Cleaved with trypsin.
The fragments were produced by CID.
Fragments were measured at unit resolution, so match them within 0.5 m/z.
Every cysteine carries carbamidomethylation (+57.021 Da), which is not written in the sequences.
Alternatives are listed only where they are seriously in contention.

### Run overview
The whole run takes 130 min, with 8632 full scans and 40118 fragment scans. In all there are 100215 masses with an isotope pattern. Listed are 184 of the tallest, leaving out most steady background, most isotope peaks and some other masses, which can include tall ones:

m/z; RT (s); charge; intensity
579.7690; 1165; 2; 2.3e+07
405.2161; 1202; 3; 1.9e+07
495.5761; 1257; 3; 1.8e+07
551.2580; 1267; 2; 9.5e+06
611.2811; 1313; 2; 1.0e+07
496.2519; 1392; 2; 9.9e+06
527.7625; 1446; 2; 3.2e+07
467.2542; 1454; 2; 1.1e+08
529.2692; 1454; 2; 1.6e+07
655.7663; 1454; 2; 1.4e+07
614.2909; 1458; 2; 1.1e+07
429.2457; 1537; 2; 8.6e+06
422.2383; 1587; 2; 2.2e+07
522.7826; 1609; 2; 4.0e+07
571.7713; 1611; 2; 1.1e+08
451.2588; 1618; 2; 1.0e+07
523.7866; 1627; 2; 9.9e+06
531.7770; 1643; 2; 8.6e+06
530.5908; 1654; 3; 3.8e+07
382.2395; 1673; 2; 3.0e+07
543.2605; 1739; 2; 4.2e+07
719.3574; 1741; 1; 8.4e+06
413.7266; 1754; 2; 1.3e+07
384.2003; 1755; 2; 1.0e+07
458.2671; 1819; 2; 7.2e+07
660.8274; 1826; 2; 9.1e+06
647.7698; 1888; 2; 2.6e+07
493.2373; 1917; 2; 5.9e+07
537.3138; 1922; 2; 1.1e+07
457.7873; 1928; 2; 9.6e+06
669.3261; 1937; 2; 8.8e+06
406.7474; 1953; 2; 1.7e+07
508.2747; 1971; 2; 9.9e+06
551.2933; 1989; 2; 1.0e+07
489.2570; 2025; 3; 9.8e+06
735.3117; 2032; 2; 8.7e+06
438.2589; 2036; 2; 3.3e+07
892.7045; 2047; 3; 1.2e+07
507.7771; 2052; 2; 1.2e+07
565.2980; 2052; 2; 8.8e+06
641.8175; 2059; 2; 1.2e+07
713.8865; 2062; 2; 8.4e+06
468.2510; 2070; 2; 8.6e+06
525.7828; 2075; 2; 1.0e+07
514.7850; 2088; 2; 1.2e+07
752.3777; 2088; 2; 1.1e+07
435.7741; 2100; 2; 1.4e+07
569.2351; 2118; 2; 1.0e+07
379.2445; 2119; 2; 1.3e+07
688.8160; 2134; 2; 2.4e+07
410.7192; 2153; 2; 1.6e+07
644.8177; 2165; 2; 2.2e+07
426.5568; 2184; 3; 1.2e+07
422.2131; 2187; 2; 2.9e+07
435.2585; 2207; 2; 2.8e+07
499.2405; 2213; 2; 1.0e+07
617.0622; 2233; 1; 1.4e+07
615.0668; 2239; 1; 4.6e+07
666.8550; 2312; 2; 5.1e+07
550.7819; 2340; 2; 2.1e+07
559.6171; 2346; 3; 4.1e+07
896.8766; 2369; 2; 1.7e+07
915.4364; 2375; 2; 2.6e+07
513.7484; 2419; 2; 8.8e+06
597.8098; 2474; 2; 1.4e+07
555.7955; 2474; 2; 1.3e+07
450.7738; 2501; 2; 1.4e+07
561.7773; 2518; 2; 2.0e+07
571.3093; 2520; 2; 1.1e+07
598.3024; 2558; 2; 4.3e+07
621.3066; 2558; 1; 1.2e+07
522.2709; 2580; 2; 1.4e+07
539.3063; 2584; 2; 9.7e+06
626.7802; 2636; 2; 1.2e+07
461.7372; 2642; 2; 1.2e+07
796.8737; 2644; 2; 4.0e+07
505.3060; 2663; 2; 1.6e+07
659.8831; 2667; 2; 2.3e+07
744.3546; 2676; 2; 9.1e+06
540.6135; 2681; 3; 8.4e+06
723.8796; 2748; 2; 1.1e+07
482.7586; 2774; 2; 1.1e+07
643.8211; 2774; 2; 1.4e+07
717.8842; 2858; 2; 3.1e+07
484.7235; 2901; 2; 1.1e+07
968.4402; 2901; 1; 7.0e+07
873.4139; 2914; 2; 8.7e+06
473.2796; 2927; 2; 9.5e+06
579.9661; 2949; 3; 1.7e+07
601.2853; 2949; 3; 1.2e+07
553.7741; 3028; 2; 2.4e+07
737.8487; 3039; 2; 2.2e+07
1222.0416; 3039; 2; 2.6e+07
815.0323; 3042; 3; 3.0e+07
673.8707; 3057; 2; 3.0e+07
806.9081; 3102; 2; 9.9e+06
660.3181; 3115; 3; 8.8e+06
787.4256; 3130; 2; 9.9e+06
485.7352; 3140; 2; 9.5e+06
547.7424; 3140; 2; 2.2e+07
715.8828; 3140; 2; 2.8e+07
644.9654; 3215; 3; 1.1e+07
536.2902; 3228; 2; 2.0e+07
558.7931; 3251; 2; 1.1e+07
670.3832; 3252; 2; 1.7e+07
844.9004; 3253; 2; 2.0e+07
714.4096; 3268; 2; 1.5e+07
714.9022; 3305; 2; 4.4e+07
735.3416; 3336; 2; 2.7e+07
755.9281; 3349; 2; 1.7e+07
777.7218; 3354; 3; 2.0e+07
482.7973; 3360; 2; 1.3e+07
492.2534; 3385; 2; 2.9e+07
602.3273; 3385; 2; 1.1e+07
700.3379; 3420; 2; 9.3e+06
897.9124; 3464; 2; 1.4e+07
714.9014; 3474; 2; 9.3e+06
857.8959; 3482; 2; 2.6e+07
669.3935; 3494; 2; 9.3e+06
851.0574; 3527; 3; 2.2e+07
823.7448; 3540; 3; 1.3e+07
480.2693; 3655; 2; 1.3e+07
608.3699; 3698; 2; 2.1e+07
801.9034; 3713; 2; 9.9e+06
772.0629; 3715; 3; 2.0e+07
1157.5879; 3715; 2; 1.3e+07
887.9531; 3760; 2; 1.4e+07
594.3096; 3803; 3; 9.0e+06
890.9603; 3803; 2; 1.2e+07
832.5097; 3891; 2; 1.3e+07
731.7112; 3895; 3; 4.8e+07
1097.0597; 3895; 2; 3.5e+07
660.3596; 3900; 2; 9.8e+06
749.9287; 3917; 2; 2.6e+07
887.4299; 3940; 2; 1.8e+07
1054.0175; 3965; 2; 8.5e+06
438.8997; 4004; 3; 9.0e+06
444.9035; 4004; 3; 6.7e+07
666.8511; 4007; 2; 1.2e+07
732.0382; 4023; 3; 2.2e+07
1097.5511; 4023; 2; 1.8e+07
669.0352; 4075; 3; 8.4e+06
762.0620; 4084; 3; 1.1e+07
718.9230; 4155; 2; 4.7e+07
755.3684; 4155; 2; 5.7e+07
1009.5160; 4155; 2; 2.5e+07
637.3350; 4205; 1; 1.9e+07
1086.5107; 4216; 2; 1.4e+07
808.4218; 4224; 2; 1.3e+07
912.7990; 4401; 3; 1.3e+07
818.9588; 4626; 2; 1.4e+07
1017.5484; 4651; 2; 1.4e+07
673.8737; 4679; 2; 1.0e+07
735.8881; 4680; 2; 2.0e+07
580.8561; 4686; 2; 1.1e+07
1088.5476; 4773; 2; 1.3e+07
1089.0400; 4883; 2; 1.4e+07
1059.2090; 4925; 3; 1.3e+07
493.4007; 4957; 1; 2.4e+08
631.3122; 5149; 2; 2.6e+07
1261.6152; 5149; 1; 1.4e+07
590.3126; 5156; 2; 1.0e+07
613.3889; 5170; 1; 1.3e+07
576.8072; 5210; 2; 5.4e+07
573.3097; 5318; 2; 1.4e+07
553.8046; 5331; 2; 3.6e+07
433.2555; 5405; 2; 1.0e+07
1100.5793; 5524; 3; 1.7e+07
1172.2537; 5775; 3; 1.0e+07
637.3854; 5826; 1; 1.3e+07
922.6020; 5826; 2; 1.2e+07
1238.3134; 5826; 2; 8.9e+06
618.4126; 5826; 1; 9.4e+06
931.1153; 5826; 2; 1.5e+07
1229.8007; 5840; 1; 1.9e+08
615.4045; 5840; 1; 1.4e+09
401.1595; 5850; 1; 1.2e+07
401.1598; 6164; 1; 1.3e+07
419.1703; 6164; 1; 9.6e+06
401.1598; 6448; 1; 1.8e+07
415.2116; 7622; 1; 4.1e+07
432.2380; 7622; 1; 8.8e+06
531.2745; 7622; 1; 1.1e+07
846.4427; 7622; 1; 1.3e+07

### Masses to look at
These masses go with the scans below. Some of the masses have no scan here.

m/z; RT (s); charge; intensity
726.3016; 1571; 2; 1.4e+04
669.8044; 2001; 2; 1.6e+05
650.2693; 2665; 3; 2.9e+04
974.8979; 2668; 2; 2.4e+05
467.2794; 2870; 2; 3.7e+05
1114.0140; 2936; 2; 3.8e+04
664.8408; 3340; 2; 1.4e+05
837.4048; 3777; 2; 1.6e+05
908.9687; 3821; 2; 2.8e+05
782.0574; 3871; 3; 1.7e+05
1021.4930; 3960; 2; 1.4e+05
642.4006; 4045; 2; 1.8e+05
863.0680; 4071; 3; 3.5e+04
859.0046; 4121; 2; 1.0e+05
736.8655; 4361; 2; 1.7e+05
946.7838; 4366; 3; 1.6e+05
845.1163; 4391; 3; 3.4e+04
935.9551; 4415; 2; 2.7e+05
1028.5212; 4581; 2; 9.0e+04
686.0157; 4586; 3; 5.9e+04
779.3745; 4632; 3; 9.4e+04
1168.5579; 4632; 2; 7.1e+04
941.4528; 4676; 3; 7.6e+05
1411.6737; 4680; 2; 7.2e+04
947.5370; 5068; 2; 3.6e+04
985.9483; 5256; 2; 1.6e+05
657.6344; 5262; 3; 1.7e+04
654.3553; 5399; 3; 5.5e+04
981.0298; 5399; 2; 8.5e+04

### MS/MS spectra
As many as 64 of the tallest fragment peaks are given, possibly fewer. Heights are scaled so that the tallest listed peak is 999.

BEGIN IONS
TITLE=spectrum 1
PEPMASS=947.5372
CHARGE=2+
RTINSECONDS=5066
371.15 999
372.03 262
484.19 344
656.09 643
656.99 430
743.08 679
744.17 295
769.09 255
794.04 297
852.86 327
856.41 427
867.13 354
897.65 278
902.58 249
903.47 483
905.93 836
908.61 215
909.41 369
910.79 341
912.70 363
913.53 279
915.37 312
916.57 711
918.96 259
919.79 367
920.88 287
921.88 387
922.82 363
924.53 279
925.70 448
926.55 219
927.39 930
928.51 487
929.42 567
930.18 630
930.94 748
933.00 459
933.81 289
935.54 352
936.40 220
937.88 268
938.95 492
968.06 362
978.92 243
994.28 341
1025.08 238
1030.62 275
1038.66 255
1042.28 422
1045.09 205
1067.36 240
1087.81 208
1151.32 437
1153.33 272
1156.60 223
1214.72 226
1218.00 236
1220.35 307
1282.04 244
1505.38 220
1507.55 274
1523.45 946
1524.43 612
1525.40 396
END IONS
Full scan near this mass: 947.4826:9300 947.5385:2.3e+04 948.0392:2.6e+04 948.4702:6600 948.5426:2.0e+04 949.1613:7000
Suggested sequence: LALGALALEDALSN[Deamidated]GLPVR
Chance of being right: 0.60
Peak assignments: 371.15 (y3) | 1523.45 (b16) | 927.39 (y9) | 743.08 (y7) | 656.09 (y6) | 1524.43 (b16 iso1) | 928.51 (y9 iso1) | 1151.32 (b12) | 856.41 (y8) | 1042.28 (y10) | 484.19 (y4) | 744.17 (y7 iso1) | 1153.33 (y11-H2O) | 372.03 (y3 iso1)

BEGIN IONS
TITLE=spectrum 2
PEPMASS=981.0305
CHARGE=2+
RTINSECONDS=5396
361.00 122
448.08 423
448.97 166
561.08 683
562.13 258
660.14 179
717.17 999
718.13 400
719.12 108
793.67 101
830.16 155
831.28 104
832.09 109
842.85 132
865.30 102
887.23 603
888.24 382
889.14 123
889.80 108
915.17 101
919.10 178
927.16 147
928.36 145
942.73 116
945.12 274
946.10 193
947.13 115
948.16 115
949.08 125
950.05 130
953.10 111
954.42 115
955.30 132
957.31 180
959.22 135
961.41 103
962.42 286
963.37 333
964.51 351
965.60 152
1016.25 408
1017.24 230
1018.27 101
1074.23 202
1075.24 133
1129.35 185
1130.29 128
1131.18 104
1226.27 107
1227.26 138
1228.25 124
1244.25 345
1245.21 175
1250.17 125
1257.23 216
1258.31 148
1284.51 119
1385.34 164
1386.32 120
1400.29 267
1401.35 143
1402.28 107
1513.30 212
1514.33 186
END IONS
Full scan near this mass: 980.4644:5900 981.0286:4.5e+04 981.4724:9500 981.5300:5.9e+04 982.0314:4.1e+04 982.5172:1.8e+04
Suggested sequence: EFVSLQQLEGLGVLSWR
Chance of being right: 0.99
Peak assignments: 717.17 (y6) | 561.08 (y4) | 887.23 (y8) | 448.08 (y3) | 1016.25 (y9) | 718.13 (y6 iso1) | 888.24 (y8 iso1) | 1244.25 (b11) | 945.12 (b8) | 1400.29 (b13) | 562.13 (y4 iso1) | 1017.24 (y9 iso1) | 1257.23 (y11) | 1074.23 (b9) | 946.10 (b8 iso1) | 1129.35 (y10) | 660.14 (y5) | 1245.21 (b11 iso1) | 448.97 (y3 iso1) | 1385.34 (y12) | 830.16 (y7) | 1258.31 (y11 iso1) | 927.16 (b8-H2O) | 1401.35 (b13 iso1) | 1075.24 (b9 iso1) | 842.85 (y15(2+)) | 1130.29 (y10 iso1) | 361.00 (y2) | 1386.32 (y12 iso1) | 832.09 (b7) | 1226.27 (b11-H2O) | 831.28 (y7 iso1)

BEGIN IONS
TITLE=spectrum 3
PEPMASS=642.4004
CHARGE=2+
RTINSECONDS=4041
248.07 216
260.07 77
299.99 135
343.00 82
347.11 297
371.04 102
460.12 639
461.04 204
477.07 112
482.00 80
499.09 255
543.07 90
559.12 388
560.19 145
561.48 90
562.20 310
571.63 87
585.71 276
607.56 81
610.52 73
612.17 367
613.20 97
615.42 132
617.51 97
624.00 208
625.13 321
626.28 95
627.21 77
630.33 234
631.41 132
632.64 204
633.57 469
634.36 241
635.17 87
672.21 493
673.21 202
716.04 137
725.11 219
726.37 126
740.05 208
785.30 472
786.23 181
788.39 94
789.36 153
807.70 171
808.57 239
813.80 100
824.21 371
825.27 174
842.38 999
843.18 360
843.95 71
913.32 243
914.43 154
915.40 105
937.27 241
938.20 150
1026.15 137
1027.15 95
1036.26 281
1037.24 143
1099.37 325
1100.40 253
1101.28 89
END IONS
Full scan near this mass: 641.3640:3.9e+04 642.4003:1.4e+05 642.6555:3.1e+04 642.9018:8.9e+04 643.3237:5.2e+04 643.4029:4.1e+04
Suggested sequence: LADAQLLVLVTK
Chance of being right: 0.99
Peak assignments: 460.12 (y4) | 672.21 (y6) | 785.30 (y7) | 633.57 (precursor-H2O(2+)) | 559.12 (y5) | 824.21 (b8) | 612.17 (b6) | 1099.37 (y10) | 347.11 (y3) | 1036.26 (b10) | 585.71 (y11(2+)) | 499.09 (b5) | 1100.40 (y10 iso1) | 913.32 (y8) | 937.27 (b9) | 725.11 (b7) | 248.07 (y2) | 461.04 (y4 iso1) | 673.21 (y6 iso1) | 786.23 (y7 iso1) | 825.27 (b8 iso1) | 914.43 (y8 iso1) | 938.20 (b9 iso1) | 560.19 (y5 iso1) | 1037.24 (b10 iso1) | 299.99 (b3) | 371.04 (b4) | 613.20 (b6 iso1) | 343.00 (a4) | 482.00 (b5-NH3)

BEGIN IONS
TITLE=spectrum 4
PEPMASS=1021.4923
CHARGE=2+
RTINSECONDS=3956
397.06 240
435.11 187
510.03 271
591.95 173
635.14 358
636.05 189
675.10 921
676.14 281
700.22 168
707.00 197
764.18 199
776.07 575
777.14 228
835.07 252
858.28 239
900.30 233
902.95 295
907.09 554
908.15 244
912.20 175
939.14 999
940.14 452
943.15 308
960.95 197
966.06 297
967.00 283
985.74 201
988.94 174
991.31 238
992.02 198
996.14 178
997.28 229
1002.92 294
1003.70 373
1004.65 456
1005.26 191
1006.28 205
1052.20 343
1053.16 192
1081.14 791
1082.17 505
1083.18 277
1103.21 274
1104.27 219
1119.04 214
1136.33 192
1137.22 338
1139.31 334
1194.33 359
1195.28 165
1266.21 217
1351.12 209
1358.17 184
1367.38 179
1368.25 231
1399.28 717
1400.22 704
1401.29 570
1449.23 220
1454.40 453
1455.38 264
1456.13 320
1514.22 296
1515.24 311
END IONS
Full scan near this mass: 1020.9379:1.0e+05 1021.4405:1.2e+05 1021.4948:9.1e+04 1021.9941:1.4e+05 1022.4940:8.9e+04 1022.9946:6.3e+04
Suggested sequence: ELGDIDPYSIYTPACTVK
Chance of being right: 0.90
Peak assignments: 939.14 (y8) | 675.10 (y6) | 1399.28 (y12) | 1400.22 (y12 iso1) | 776.07 (y7) | 940.14 (y8 iso1) | 1052.20 (y9) | 1139.31 (y10) | 676.14 (y6 iso1) | 1103.21 (b10) | 510.03 (b5-H2O) | 900.30 (y16(2+)) | 777.14 (y7 iso1) | 1104.27 (b10 iso1) | 1266.21 (b11) | 1053.16 (y9 iso1) | 1367.38 (b12) | 700.22 (y12(2+))

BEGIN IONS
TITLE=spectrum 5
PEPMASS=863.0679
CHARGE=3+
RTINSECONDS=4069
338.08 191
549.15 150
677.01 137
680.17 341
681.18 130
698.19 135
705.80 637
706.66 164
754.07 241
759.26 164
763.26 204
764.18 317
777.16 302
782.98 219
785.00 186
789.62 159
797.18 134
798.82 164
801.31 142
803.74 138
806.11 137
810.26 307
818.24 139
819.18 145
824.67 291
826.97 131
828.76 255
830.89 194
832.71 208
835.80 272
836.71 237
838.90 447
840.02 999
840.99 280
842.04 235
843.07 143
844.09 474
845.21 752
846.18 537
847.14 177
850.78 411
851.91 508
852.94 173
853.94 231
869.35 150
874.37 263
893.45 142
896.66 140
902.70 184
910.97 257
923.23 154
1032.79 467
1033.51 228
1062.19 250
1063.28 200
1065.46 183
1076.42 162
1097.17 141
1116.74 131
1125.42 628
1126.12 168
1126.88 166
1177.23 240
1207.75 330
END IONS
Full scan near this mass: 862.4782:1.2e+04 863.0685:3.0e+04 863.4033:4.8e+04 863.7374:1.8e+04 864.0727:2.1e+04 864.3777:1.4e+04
Suggested sequence: DVHLINEAAVDPTDWAGDCAVYR
Chance of being right: 0.90
Peak assignments: 840.02 (y7) | 705.80 (y12(2+)) | 1125.42 (b21(2+)) | 838.90 (b15(2+)) | 824.67 (y22(3+)) | 840.99 (y7 iso1) | 874.37 (b16(2+)) | 910.97 (y8) | 1062.19 (b10 or y19(2+)) | 1177.23 (b11) | 782.98 (y6) | 763.26 (y13(2+)) | 338.08 (y2) | 902.70 (b17(2+)) | 549.15 (y9(2+)) | 1097.17 (y9)

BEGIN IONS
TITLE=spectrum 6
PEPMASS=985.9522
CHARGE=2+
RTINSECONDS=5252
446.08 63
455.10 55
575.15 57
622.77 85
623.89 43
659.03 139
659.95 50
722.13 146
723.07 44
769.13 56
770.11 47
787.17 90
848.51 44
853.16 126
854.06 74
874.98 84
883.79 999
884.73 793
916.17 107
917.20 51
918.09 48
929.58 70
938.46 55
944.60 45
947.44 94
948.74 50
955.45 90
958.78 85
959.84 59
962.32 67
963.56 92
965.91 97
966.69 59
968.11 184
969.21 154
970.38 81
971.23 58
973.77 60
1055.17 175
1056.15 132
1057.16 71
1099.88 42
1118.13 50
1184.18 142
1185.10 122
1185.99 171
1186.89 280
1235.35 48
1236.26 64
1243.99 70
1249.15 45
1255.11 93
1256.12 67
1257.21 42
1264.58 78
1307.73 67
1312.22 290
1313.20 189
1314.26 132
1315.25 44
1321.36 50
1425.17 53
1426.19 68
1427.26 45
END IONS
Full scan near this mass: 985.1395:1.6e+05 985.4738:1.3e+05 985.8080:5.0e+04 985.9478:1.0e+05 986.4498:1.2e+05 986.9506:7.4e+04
Suggested sequence: GFPDELGAEAMMFEALDK
Chance of being right: 0.99
Peak assignments: 883.79 (y16(2+)) | 1312.22 (y12) | 1313.20 (y12 iso1) | 1055.17 (y9) | 722.13 (y6) | 1184.18 (y10) | 659.03 (b6) | 1056.15 (y9 iso1) | 853.16 (y7) | 1185.10 (y10 iso1) | 916.17 (b9) | 1255.11 (y11) | 787.17 (b8) | 854.06 (y7 iso1) | 1256.12 (y11 iso1) | 446.08 (y4) | 575.15 (y5) | 769.13 (b8-H2O) | 917.20 (b9 iso1) | 1118.13 (b11) | 659.95 (b6 iso1) | 1249.15 (b12) | 723.07 (y6 iso1)

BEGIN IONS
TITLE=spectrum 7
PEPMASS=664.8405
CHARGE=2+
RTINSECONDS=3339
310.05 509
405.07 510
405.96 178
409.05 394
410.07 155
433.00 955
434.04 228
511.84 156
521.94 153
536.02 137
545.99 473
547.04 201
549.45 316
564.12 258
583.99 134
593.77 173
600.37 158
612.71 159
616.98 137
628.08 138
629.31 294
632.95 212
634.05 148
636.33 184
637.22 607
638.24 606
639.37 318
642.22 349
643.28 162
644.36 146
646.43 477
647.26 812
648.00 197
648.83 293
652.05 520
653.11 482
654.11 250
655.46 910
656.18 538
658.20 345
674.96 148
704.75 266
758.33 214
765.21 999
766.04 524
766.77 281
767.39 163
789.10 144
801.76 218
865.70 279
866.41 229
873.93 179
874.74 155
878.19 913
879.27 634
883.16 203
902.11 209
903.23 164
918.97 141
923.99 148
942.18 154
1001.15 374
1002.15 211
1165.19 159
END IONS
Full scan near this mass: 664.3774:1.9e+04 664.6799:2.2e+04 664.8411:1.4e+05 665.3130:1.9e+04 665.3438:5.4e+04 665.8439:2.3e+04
Suggested sequence: ETGYLQDLVYK
Chance of being right: 0.99
Peak assignments: 765.21 (y6) | 433.00 (b4-H2O) | 878.19 (y7) | 655.46 (precursor-H2O(2+)) | 879.27 (y7 iso1) | 637.22 (y5) | 766.04 (y6 iso1) | 310.05 (y2) | 409.05 (y3) | 564.12 (b5) | 434.04 (b4-H2O iso1) | 600.37 (y10(2+)) | 789.10 (b7-H2O)

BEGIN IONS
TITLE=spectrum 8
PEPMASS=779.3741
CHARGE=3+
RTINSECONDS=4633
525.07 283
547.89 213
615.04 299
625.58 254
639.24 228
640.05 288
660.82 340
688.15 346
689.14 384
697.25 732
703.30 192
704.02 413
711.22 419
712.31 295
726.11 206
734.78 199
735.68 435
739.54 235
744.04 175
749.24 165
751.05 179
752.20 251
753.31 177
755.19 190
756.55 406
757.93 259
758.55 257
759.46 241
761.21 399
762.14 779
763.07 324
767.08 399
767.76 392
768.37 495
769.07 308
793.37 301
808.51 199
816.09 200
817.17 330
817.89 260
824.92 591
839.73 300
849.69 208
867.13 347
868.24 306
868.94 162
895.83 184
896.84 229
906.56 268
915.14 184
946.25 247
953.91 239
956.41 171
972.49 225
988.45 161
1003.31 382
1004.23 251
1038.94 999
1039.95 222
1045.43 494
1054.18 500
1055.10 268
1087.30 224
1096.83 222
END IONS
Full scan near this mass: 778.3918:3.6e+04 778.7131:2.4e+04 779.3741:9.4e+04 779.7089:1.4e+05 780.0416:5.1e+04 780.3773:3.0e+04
Suggested sequence: DIFGDGVYPDVAATNLYYGGTK
Chance of being right: 0.90
Peak assignments: 824.92 (b16(2+)) | 1054.18 (y20(2+)) | 768.37 (b15(2+)) | 735.68 (y14(2+)) | 711.22 (b14(2+)) | 704.02 (b7) | 867.13 (b8) | 688.15 (y6) | 660.82 (b13(2+)) | 817.17 (y15(2+)) | 525.07 (y5) | 906.56 (b17(2+)) | 946.25 (b9-H2O) | 1087.30 (y10) | 547.89 (b5) | 915.14 (y8)

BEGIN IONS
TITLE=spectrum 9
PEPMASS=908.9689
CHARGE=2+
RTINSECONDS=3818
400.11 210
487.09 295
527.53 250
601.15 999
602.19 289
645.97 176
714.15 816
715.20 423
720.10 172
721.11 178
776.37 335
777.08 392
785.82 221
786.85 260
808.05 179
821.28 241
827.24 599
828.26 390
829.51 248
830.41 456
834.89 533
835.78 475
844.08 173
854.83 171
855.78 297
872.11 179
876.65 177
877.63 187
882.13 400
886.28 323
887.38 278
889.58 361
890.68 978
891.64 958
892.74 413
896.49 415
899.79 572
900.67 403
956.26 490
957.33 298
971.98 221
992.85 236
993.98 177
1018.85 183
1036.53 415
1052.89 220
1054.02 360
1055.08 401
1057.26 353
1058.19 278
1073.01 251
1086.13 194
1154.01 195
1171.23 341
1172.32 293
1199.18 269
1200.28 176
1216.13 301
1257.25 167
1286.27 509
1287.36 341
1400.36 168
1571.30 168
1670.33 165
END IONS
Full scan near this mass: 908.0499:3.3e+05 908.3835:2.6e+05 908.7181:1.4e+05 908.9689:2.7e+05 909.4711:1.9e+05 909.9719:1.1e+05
Suggested sequence: ASSGDLDNTEIINQVLK
Chance of being right: 0.99
Peak assignments: 601.15 (y5) | 714.15 (y6) | 827.24 (y7) | 899.79 (precursor-H2O(2+)) | 1286.27 (y11) | 956.26 (y8) | 715.20 (y6 iso1) | 828.26 (y7 iso1) | 1057.26 (y9) | 1287.36 (y11 iso1) | 1171.23 (y10) | 1216.13 (b12) | 957.33 (y8 iso1) | 487.09 (y4) | 1172.32 (y10 iso1) | 602.19 (y5 iso1) | 1058.19 (y9 iso1) | 1199.18 (b12-NH3) | 829.51 (y15(2+)) | 971.98 (b10-H2O) | 1086.13 (b11-NH3) | 645.97 (b7) | 1200.28 (b12-NH3 iso1) | 844.08 (b9-NH3) | 1670.33 (b16)

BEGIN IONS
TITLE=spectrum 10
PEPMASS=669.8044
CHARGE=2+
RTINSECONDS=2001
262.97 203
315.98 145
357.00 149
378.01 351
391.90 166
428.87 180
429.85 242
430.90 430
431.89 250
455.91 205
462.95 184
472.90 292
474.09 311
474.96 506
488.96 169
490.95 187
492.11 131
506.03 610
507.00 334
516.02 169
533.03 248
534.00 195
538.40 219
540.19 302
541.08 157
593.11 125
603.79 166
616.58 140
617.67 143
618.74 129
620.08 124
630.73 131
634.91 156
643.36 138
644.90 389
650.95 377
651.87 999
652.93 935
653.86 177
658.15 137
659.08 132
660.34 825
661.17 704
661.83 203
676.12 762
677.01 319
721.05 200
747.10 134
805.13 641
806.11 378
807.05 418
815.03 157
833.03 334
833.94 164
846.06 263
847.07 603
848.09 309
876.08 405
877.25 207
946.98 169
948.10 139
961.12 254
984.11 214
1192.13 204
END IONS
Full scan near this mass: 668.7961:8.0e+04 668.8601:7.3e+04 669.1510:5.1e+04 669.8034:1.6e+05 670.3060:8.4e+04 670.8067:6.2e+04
Suggested sequence: FDEAAEGLQCAK
Chance of being right: 0.99
Peak assignments: 660.34 (precursor-H2O(2+)) | 676.12 (y6) | 805.13 (y7) | 506.03 (y4) | 876.08 (y8) | 806.11 (y7 iso1) | 378.01 (y3) | 833.03 (b8) | 677.01 (y6 iso1) | 474.09 (y9(2+)) | 961.12 (b9) | 877.25 (y8 iso1) | 1192.13 (b11) | 262.97 (b2) | 462.95 (b4) | 488.96 (y4-NH3) | 516.02 (b5-H2O) | 391.90 (b3) | 833.94 (b8 iso1) | 815.03 (b8-H2O)

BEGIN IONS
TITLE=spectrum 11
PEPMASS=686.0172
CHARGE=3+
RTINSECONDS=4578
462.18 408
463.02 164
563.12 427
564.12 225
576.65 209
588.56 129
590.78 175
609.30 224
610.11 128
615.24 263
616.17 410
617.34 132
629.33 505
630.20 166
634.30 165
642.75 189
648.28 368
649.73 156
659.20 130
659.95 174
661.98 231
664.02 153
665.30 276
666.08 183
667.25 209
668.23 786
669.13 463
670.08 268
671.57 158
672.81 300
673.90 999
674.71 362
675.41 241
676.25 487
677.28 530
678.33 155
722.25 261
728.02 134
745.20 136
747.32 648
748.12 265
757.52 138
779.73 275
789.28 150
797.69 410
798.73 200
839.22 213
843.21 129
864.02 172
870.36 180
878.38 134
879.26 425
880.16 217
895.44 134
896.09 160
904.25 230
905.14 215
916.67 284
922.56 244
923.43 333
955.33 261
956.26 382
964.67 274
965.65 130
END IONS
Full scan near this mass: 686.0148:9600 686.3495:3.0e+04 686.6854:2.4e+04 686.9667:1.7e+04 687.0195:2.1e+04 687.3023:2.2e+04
Suggested sequence: ETVSQTDYEVDLITTLTK
Chance of being right: 0.90
Peak assignments: 747.32 (b13(2+)) | 676.25 (y6) | 563.12 (y5) | 797.69 (b14(2+)) | 462.18 (y4) | 648.28 (y11(2+)) | 576.65 (b10(2+)) | 864.02 (y15(2+)) | 634.30 (b11(2+)) | 463.02 (y4 iso1) | 789.28 (y7)

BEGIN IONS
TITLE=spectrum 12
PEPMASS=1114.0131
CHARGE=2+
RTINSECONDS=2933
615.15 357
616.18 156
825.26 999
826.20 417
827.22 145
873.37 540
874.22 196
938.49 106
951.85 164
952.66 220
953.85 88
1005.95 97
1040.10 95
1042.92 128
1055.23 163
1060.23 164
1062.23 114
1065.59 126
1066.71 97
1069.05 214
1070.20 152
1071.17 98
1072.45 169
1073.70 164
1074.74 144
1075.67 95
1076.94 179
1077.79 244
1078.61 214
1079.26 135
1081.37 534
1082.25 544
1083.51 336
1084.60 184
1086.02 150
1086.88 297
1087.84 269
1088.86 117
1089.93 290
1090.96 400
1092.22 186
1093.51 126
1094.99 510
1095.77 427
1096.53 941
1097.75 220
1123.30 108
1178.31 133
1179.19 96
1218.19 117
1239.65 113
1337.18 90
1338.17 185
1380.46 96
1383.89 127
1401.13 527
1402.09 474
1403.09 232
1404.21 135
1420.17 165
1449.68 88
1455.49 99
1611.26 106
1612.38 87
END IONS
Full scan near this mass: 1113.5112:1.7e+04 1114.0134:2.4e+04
Suggested sequence: HM[Oxidation]IEDDCADNAIPLPNVTGK picked at isotope +1
Chance of being right: 0.30
Peak assignments: 825.26 (y8) | 1401.13 (b12) | 1402.09 (b12 iso1) | 826.20 (y8 iso1) | 615.15 (y6) | 616.18 (y6 iso1) | 1123.30 (y11) | 938.49 (y9)

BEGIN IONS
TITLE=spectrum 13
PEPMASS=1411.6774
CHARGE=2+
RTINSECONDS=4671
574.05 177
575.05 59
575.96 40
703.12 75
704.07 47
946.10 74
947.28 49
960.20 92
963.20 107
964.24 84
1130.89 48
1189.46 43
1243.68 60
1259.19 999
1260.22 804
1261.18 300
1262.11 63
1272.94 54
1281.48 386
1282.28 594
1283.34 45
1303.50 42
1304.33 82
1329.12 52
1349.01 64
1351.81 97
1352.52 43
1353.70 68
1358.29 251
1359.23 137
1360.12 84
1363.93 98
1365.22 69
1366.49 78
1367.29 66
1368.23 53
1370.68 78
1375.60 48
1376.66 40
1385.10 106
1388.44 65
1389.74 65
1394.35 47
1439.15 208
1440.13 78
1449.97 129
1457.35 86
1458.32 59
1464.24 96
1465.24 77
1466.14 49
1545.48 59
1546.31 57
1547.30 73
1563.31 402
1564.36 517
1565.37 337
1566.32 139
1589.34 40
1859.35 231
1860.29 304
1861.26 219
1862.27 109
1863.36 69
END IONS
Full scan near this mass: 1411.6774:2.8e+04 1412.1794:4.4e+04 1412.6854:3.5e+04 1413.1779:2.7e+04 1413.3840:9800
Suggested sequence: LFPCLFGQPSSMVVPSDSEGLPSDQK
Chance of being right: 0.90
Peak assignments: 1259.19 (y12) | 1260.22 (y12 iso1) | 1563.31 (b14) | 1281.48 (y24(2+)) | 1358.29 (y13) | 574.05 (y5) | 1359.23 (y13 iso1) | 963.20 (b8) | 1464.24 (b13) | 960.20 (y9) | 1457.35 (y14) | 1465.24 (b13 iso1) | 946.10 (b8-NH3) | 1365.22 (b12) | 1458.32 (y14 iso1) | 1545.48 (b14-H2O) | 575.05 (y5 iso1) | 947.28 (b8-NH3 iso1)

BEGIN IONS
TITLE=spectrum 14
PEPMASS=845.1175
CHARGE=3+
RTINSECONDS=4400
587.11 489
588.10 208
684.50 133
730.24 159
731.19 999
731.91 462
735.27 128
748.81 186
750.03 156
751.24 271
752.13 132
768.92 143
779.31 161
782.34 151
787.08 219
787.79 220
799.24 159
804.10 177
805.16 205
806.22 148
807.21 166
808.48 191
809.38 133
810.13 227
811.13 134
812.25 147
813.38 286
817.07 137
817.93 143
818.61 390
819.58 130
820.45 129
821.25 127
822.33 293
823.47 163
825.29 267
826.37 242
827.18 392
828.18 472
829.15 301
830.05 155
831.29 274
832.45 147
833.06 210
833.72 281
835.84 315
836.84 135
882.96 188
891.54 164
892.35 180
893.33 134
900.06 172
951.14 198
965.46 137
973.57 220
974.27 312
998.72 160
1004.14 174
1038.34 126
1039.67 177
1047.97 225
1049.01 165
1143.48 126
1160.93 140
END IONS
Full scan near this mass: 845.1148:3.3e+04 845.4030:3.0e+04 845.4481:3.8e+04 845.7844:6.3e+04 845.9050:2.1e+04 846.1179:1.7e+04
Suggested sequence: VLLIVNVASQCGLTNSNYPELTK
Chance of being right: 0.90
Peak assignments: 587.11 (y5) | 835.84 (b16(2+)) | 974.27 (b18(2+)) | 822.33 (b8) | 751.24 (b7) | 1047.97 (y19(2+)) | 588.10 (y5 iso1) | 951.14 (y8) | 748.81 (y13(2+)) | 823.47 (b8 iso1) | 1160.93 (y21(2+)) | 752.13 (b7 iso1) | 1143.48 (b21(2+))

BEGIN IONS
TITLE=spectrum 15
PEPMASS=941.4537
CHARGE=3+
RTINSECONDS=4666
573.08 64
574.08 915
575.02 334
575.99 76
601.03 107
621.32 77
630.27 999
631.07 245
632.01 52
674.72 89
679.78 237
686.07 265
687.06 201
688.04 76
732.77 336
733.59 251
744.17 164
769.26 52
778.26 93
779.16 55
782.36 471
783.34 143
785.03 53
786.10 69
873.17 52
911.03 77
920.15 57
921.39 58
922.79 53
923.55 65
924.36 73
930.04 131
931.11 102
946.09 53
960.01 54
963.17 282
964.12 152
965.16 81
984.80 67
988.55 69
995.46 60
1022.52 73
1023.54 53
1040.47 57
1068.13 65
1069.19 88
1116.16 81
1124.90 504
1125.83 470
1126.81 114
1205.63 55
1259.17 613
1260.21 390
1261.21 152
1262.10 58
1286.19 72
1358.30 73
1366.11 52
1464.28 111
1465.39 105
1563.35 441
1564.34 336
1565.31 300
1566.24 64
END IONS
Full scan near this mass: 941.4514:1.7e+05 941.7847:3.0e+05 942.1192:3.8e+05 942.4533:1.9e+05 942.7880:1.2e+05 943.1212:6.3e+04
Same neutral mass as scan 13, in a different charge state and at about the same time. Shared peaks include scan 13's b8, b13, b14, y5, y9, y12 and y13.
Suggested sequence: LFPCLFGQPSSMVVPSDSEGLPSDQK
Chance of being right: 0.90
Peak assignments: 630.27 (y12(2+)) | 574.08 (y5) | 1259.17 (y12) | 1124.90 (b21(2+)) | 782.36 (b14(2+)) | 1563.35 (b14) | 1260.21 (y12 iso1) | 732.77 (b13(2+)) | 1564.34 (b14 iso1) | 575.02 (y5 iso1) | 963.17 (b8) | 679.78 (y13(2+)) | 744.17 (y7) | 964.12 (b8 iso1) | 930.04 (y18(2+)) | 1464.28 (b13) | 1465.39 (b13 iso1) | 778.26 (b6) | 1358.30 (y13) | 1068.13 (b20(2+)) | 779.16 (b6 iso1) | 960.01 (y9) | 922.79 (b17-H2O(2+)) | 946.09 (b8-NH3) | 873.17 (y8)

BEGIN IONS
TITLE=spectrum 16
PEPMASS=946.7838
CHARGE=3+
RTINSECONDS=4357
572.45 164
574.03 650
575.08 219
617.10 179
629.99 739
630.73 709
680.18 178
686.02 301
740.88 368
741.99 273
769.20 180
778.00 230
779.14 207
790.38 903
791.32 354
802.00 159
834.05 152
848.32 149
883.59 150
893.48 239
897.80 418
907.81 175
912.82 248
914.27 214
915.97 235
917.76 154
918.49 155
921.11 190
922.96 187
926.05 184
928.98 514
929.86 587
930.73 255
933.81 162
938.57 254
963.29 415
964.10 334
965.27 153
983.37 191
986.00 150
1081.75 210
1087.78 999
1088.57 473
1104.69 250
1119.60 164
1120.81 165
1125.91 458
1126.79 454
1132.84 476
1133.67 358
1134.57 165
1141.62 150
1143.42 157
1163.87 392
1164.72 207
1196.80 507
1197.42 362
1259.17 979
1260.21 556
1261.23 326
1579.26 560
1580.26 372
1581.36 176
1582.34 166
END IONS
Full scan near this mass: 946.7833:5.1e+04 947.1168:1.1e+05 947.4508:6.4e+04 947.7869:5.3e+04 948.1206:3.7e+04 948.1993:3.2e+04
Relative to scan 13, the neutral mass is about 15.99 Da heavier. The peaks in common include that scan's b8, y5 and y12.
Suggested sequence: LFPCLFGQPSSM[Oxidation]VVPSDSEGLPSDQK
Chance of being right: 0.60
Peak assignments: 1259.17 (y12) | 790.38 (b14(2+)) | 574.03 (y5) | 1260.21 (y12 iso1) | 1132.84 (b21(2+)) | 963.29 (b8) | 740.88 (b13(2+)) | 938.57 (y18(2+)) | 1104.69 (y21(2+)) | 575.08 (y5 iso1) | 983.37 (b18(2+)) | 680.18 (y13(2+))

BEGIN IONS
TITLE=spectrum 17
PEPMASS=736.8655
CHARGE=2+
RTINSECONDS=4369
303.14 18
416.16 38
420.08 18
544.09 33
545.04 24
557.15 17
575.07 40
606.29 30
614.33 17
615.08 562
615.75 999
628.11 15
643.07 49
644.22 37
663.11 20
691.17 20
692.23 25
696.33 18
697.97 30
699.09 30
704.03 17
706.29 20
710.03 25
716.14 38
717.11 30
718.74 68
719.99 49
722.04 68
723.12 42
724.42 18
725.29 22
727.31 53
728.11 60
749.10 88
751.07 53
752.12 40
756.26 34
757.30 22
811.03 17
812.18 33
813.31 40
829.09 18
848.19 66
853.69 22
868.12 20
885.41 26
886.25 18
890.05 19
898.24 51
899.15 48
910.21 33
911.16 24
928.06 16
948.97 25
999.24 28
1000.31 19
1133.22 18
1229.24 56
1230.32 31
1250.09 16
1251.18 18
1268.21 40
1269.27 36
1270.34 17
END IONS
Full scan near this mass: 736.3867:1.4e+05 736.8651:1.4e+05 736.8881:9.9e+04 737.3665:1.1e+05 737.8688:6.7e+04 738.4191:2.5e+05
Suggested sequence: GWPSFFPAYSVSK
Chance of being right: 0.90
Peak assignments: 615.75 (y11(2+)) | 722.04 (b6) | 751.07 (y7) | 898.24 (y8) | 723.12 (b6 iso1) | 575.07 (b5) | 704.03 (b6-H2O)

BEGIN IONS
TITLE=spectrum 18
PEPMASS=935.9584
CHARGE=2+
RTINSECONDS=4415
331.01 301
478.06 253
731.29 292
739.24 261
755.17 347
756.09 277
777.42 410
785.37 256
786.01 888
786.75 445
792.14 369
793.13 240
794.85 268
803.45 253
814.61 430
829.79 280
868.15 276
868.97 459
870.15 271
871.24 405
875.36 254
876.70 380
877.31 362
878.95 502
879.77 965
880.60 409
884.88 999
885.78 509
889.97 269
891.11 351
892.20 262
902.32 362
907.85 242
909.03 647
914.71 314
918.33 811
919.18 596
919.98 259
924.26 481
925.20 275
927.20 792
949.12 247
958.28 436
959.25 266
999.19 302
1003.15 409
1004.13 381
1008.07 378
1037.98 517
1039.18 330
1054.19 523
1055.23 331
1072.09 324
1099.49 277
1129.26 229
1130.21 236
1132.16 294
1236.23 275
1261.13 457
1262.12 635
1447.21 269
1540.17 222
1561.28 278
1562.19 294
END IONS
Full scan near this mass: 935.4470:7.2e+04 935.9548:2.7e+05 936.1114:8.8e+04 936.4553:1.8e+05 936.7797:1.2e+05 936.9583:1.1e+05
Suggested sequence: IPVNWEETFYNFPSK
Chance of being right: 0.99
Peak assignments: 879.77 (y14(2+)) | 927.20 (precursor-H2O(2+)) | 902.32 (y7) | 755.17 (y6) | 331.01 (y3) | 1099.49 (b9-NH3) | 739.24 (b6) | 478.06 (y4)

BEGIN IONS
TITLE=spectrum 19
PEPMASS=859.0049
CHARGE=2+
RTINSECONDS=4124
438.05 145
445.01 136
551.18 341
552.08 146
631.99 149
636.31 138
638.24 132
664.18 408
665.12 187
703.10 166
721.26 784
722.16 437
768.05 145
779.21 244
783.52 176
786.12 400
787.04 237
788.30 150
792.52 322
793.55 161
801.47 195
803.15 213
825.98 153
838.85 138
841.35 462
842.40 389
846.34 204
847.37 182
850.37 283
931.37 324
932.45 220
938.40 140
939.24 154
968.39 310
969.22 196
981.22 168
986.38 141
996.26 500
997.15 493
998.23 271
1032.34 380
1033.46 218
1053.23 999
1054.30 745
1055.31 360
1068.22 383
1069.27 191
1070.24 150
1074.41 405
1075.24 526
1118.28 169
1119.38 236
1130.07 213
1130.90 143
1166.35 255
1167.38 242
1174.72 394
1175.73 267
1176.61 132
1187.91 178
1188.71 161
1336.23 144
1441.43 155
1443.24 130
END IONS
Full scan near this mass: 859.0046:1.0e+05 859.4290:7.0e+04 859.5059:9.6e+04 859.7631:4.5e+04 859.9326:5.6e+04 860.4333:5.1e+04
Suggested sequence: LPAVGLIGPIPENTIGR
Chance of being right: 0.90
Peak assignments: 1053.23 (y10) | 721.26 (b8) | 1054.30 (y10 iso1) | 996.26 (y9) | 722.16 (b8 iso1) | 664.18 (b7) | 786.12 (y7) | 551.18 (b6) | 931.37 (b10) | 1166.35 (y11) | 787.04 (y7 iso1) | 932.45 (b10 iso1) | 665.12 (b7 iso1) | 552.08 (b6 iso1) | 438.05 (b5)

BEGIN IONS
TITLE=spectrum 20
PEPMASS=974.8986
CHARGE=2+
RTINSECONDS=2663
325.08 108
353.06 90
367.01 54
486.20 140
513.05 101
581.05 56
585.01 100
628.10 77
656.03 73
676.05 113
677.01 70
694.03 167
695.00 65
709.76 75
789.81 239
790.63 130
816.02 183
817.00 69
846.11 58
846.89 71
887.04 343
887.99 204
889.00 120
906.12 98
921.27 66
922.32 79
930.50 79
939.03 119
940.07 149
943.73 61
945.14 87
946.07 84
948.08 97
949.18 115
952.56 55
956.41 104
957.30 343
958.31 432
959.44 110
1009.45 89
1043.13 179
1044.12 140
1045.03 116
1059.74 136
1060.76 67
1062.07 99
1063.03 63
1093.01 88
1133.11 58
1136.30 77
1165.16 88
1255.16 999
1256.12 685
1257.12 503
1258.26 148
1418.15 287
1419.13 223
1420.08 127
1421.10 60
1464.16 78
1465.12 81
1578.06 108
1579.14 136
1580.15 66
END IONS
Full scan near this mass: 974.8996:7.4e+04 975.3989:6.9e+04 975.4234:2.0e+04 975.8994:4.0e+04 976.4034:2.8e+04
Suggested sequence: EGAICYPDGVACCEGYK
Chance of being right: 0.99
Peak assignments: 1255.16 (y11) | 1256.12 (y11 iso1) | 887.04 (y7) | 789.81 (y13(2+)) | 887.99 (y7 iso1) | 816.02 (y6) | 1043.13 (y9) | 694.03 (b6) | 1044.12 (y9 iso1) | 676.05 (b6-H2O) | 513.05 (b5-H2O or y9-H2O(2+)) | 1062.07 (b10) | 906.12 (b8) | 353.06 (b4-H2O) | 945.14 (b9-H2O) | 628.10 (y11(2+)) | 709.76 (y12(2+)) | 656.03 (y5) | 817.00 (y6 iso1) | 695.00 (b6 iso1) | 1063.03 (b10 iso1) | 1133.11 (b11) | 846.11 (y14(2+)) | 367.01 (y3)

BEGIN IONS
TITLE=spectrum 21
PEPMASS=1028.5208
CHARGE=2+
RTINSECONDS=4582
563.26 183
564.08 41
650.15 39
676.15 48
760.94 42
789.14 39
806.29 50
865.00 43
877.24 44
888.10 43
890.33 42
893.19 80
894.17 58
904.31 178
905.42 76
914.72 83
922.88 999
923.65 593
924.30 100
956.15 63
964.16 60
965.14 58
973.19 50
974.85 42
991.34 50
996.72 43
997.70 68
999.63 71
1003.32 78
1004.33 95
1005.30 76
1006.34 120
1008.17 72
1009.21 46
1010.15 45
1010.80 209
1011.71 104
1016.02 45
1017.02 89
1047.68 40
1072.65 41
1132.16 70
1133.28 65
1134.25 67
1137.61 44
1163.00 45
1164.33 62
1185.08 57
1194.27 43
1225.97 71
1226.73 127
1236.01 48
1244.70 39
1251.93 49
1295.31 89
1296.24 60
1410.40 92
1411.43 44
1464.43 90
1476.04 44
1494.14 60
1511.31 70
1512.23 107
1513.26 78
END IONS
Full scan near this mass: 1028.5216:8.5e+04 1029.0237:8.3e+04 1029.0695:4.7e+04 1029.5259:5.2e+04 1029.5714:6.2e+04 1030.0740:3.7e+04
The same neutral mass as scan 11, at another charge and at about the same time. Recurring here: that scan's y5, y6 and y7.
Suggested sequence: ETVSQTDYEVDLITTLTK
Chance of being right: 0.99
Peak assignments: 563.26 (y5) | 904.31 (y8) | 924.30 (b8) | 1410.40 (y12) | 1295.31 (y11) | 1003.32 (y9) | 905.42 (y8 iso1) | 1134.25 (b10-H2O) | 1296.24 (y11 iso1) | 676.15 (y6) | 1411.43 (y12 iso1) | 564.08 (y5 iso1) | 789.14 (y7)

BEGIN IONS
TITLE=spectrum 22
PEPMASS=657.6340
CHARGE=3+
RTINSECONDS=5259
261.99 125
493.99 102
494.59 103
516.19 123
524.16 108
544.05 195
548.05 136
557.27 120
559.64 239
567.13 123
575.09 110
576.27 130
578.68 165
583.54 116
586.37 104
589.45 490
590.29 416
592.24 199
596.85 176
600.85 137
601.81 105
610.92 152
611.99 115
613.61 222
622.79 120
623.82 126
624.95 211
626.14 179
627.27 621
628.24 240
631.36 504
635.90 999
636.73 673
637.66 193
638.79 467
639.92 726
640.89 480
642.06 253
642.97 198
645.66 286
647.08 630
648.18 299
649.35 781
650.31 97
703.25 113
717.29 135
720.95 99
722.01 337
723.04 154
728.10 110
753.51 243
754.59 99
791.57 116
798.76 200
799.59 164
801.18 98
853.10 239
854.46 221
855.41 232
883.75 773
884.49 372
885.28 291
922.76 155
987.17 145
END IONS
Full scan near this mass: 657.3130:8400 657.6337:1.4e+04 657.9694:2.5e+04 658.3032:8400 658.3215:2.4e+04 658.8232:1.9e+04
Suggested sequence: GFPDELGAEAMMFEALDK
Chance of being right: 0.90
Peak assignments: 883.75 (y16(2+)) | 855.41 (b16(2+)) | 798.76 (b15(2+)) | 261.99 (y2) | 557.27 (y5-H2O)

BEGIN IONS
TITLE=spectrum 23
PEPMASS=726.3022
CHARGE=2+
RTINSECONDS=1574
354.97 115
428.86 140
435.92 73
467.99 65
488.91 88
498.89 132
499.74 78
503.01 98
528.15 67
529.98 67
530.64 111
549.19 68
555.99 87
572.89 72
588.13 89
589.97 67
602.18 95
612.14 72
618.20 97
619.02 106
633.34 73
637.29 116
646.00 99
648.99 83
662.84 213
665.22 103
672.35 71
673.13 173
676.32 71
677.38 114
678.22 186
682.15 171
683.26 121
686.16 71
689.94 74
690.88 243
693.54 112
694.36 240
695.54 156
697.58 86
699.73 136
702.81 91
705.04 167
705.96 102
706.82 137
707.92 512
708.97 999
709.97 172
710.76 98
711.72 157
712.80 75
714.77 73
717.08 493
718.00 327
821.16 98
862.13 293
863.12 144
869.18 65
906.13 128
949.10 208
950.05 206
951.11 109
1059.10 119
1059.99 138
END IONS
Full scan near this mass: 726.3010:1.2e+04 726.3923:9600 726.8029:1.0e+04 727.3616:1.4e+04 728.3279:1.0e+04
Suggested sequence: DNDGTSPSELCEK
Chance of being right: 0.98
Peak assignments: 717.08 (precursor-H2O(2+)) | 862.13 (y7) | 949.10 (y8) | 678.22 (y5) | 863.12 (y7 iso1) | 503.01 (b5) | 435.92 (y3) | 572.89 (b6-NH3) | 549.19 (y4) | 589.97 (b6)

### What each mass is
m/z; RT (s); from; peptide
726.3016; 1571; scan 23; DNDGTSPSELCEK
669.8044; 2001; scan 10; FDEAAEGLQCAK
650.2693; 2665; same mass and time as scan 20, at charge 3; EGAICYPDGVACCEGYK
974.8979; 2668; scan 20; EGAICYPDGVACCEGYK
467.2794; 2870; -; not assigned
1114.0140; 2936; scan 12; HM[Oxidation]IEDDCADNAIPLPNVTGK picked at isotope +1 (only a guess)
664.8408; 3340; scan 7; ETGYLQDLVYK
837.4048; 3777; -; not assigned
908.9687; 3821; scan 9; ASSGDLDNTEIINQVLK
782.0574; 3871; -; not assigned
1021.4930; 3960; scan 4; ELGDIDPYSIYTPACTVK
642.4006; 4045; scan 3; LADAQLLVLVTK
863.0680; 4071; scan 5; DVHLINEAAVDPTDWAGDCAVYR
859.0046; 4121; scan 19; LPAVGLIGPIPENTIGR
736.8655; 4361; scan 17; GWPSFFPAYSVSK
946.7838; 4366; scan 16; LFPCLFGQPSSM[Oxidation]VVPSDSEGLPSDQK (uncertain)
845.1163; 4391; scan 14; VLLIVNVASQCGLTNSNYPELTK
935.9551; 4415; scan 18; IPVNWEETFYNFPSK
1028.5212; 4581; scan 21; ETVSQTDYEVDLITTLTK
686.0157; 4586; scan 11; ETVSQTDYEVDLITTLTK
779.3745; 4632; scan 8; DIFGDGVYPDVAATNLYYGGTK
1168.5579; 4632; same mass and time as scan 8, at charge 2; DIFGDGVYPDVAATNLYYGGTK
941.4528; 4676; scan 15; LFPCLFGQPSSMVVPSDSEGLPSDQK
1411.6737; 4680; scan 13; LFPCLFGQPSSMVVPSDSEGLPSDQK
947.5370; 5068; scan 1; LALGALALEDALSN[Deamidated]GLPVR (uncertain)
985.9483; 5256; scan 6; GFPDELGAEAMMFEALDK
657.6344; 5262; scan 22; GFPDELGAEAMMFEALDK
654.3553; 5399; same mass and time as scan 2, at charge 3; EFVSLQQLEGLGVLSWR
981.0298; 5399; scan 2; EFVSLQQLEGLGVLSWR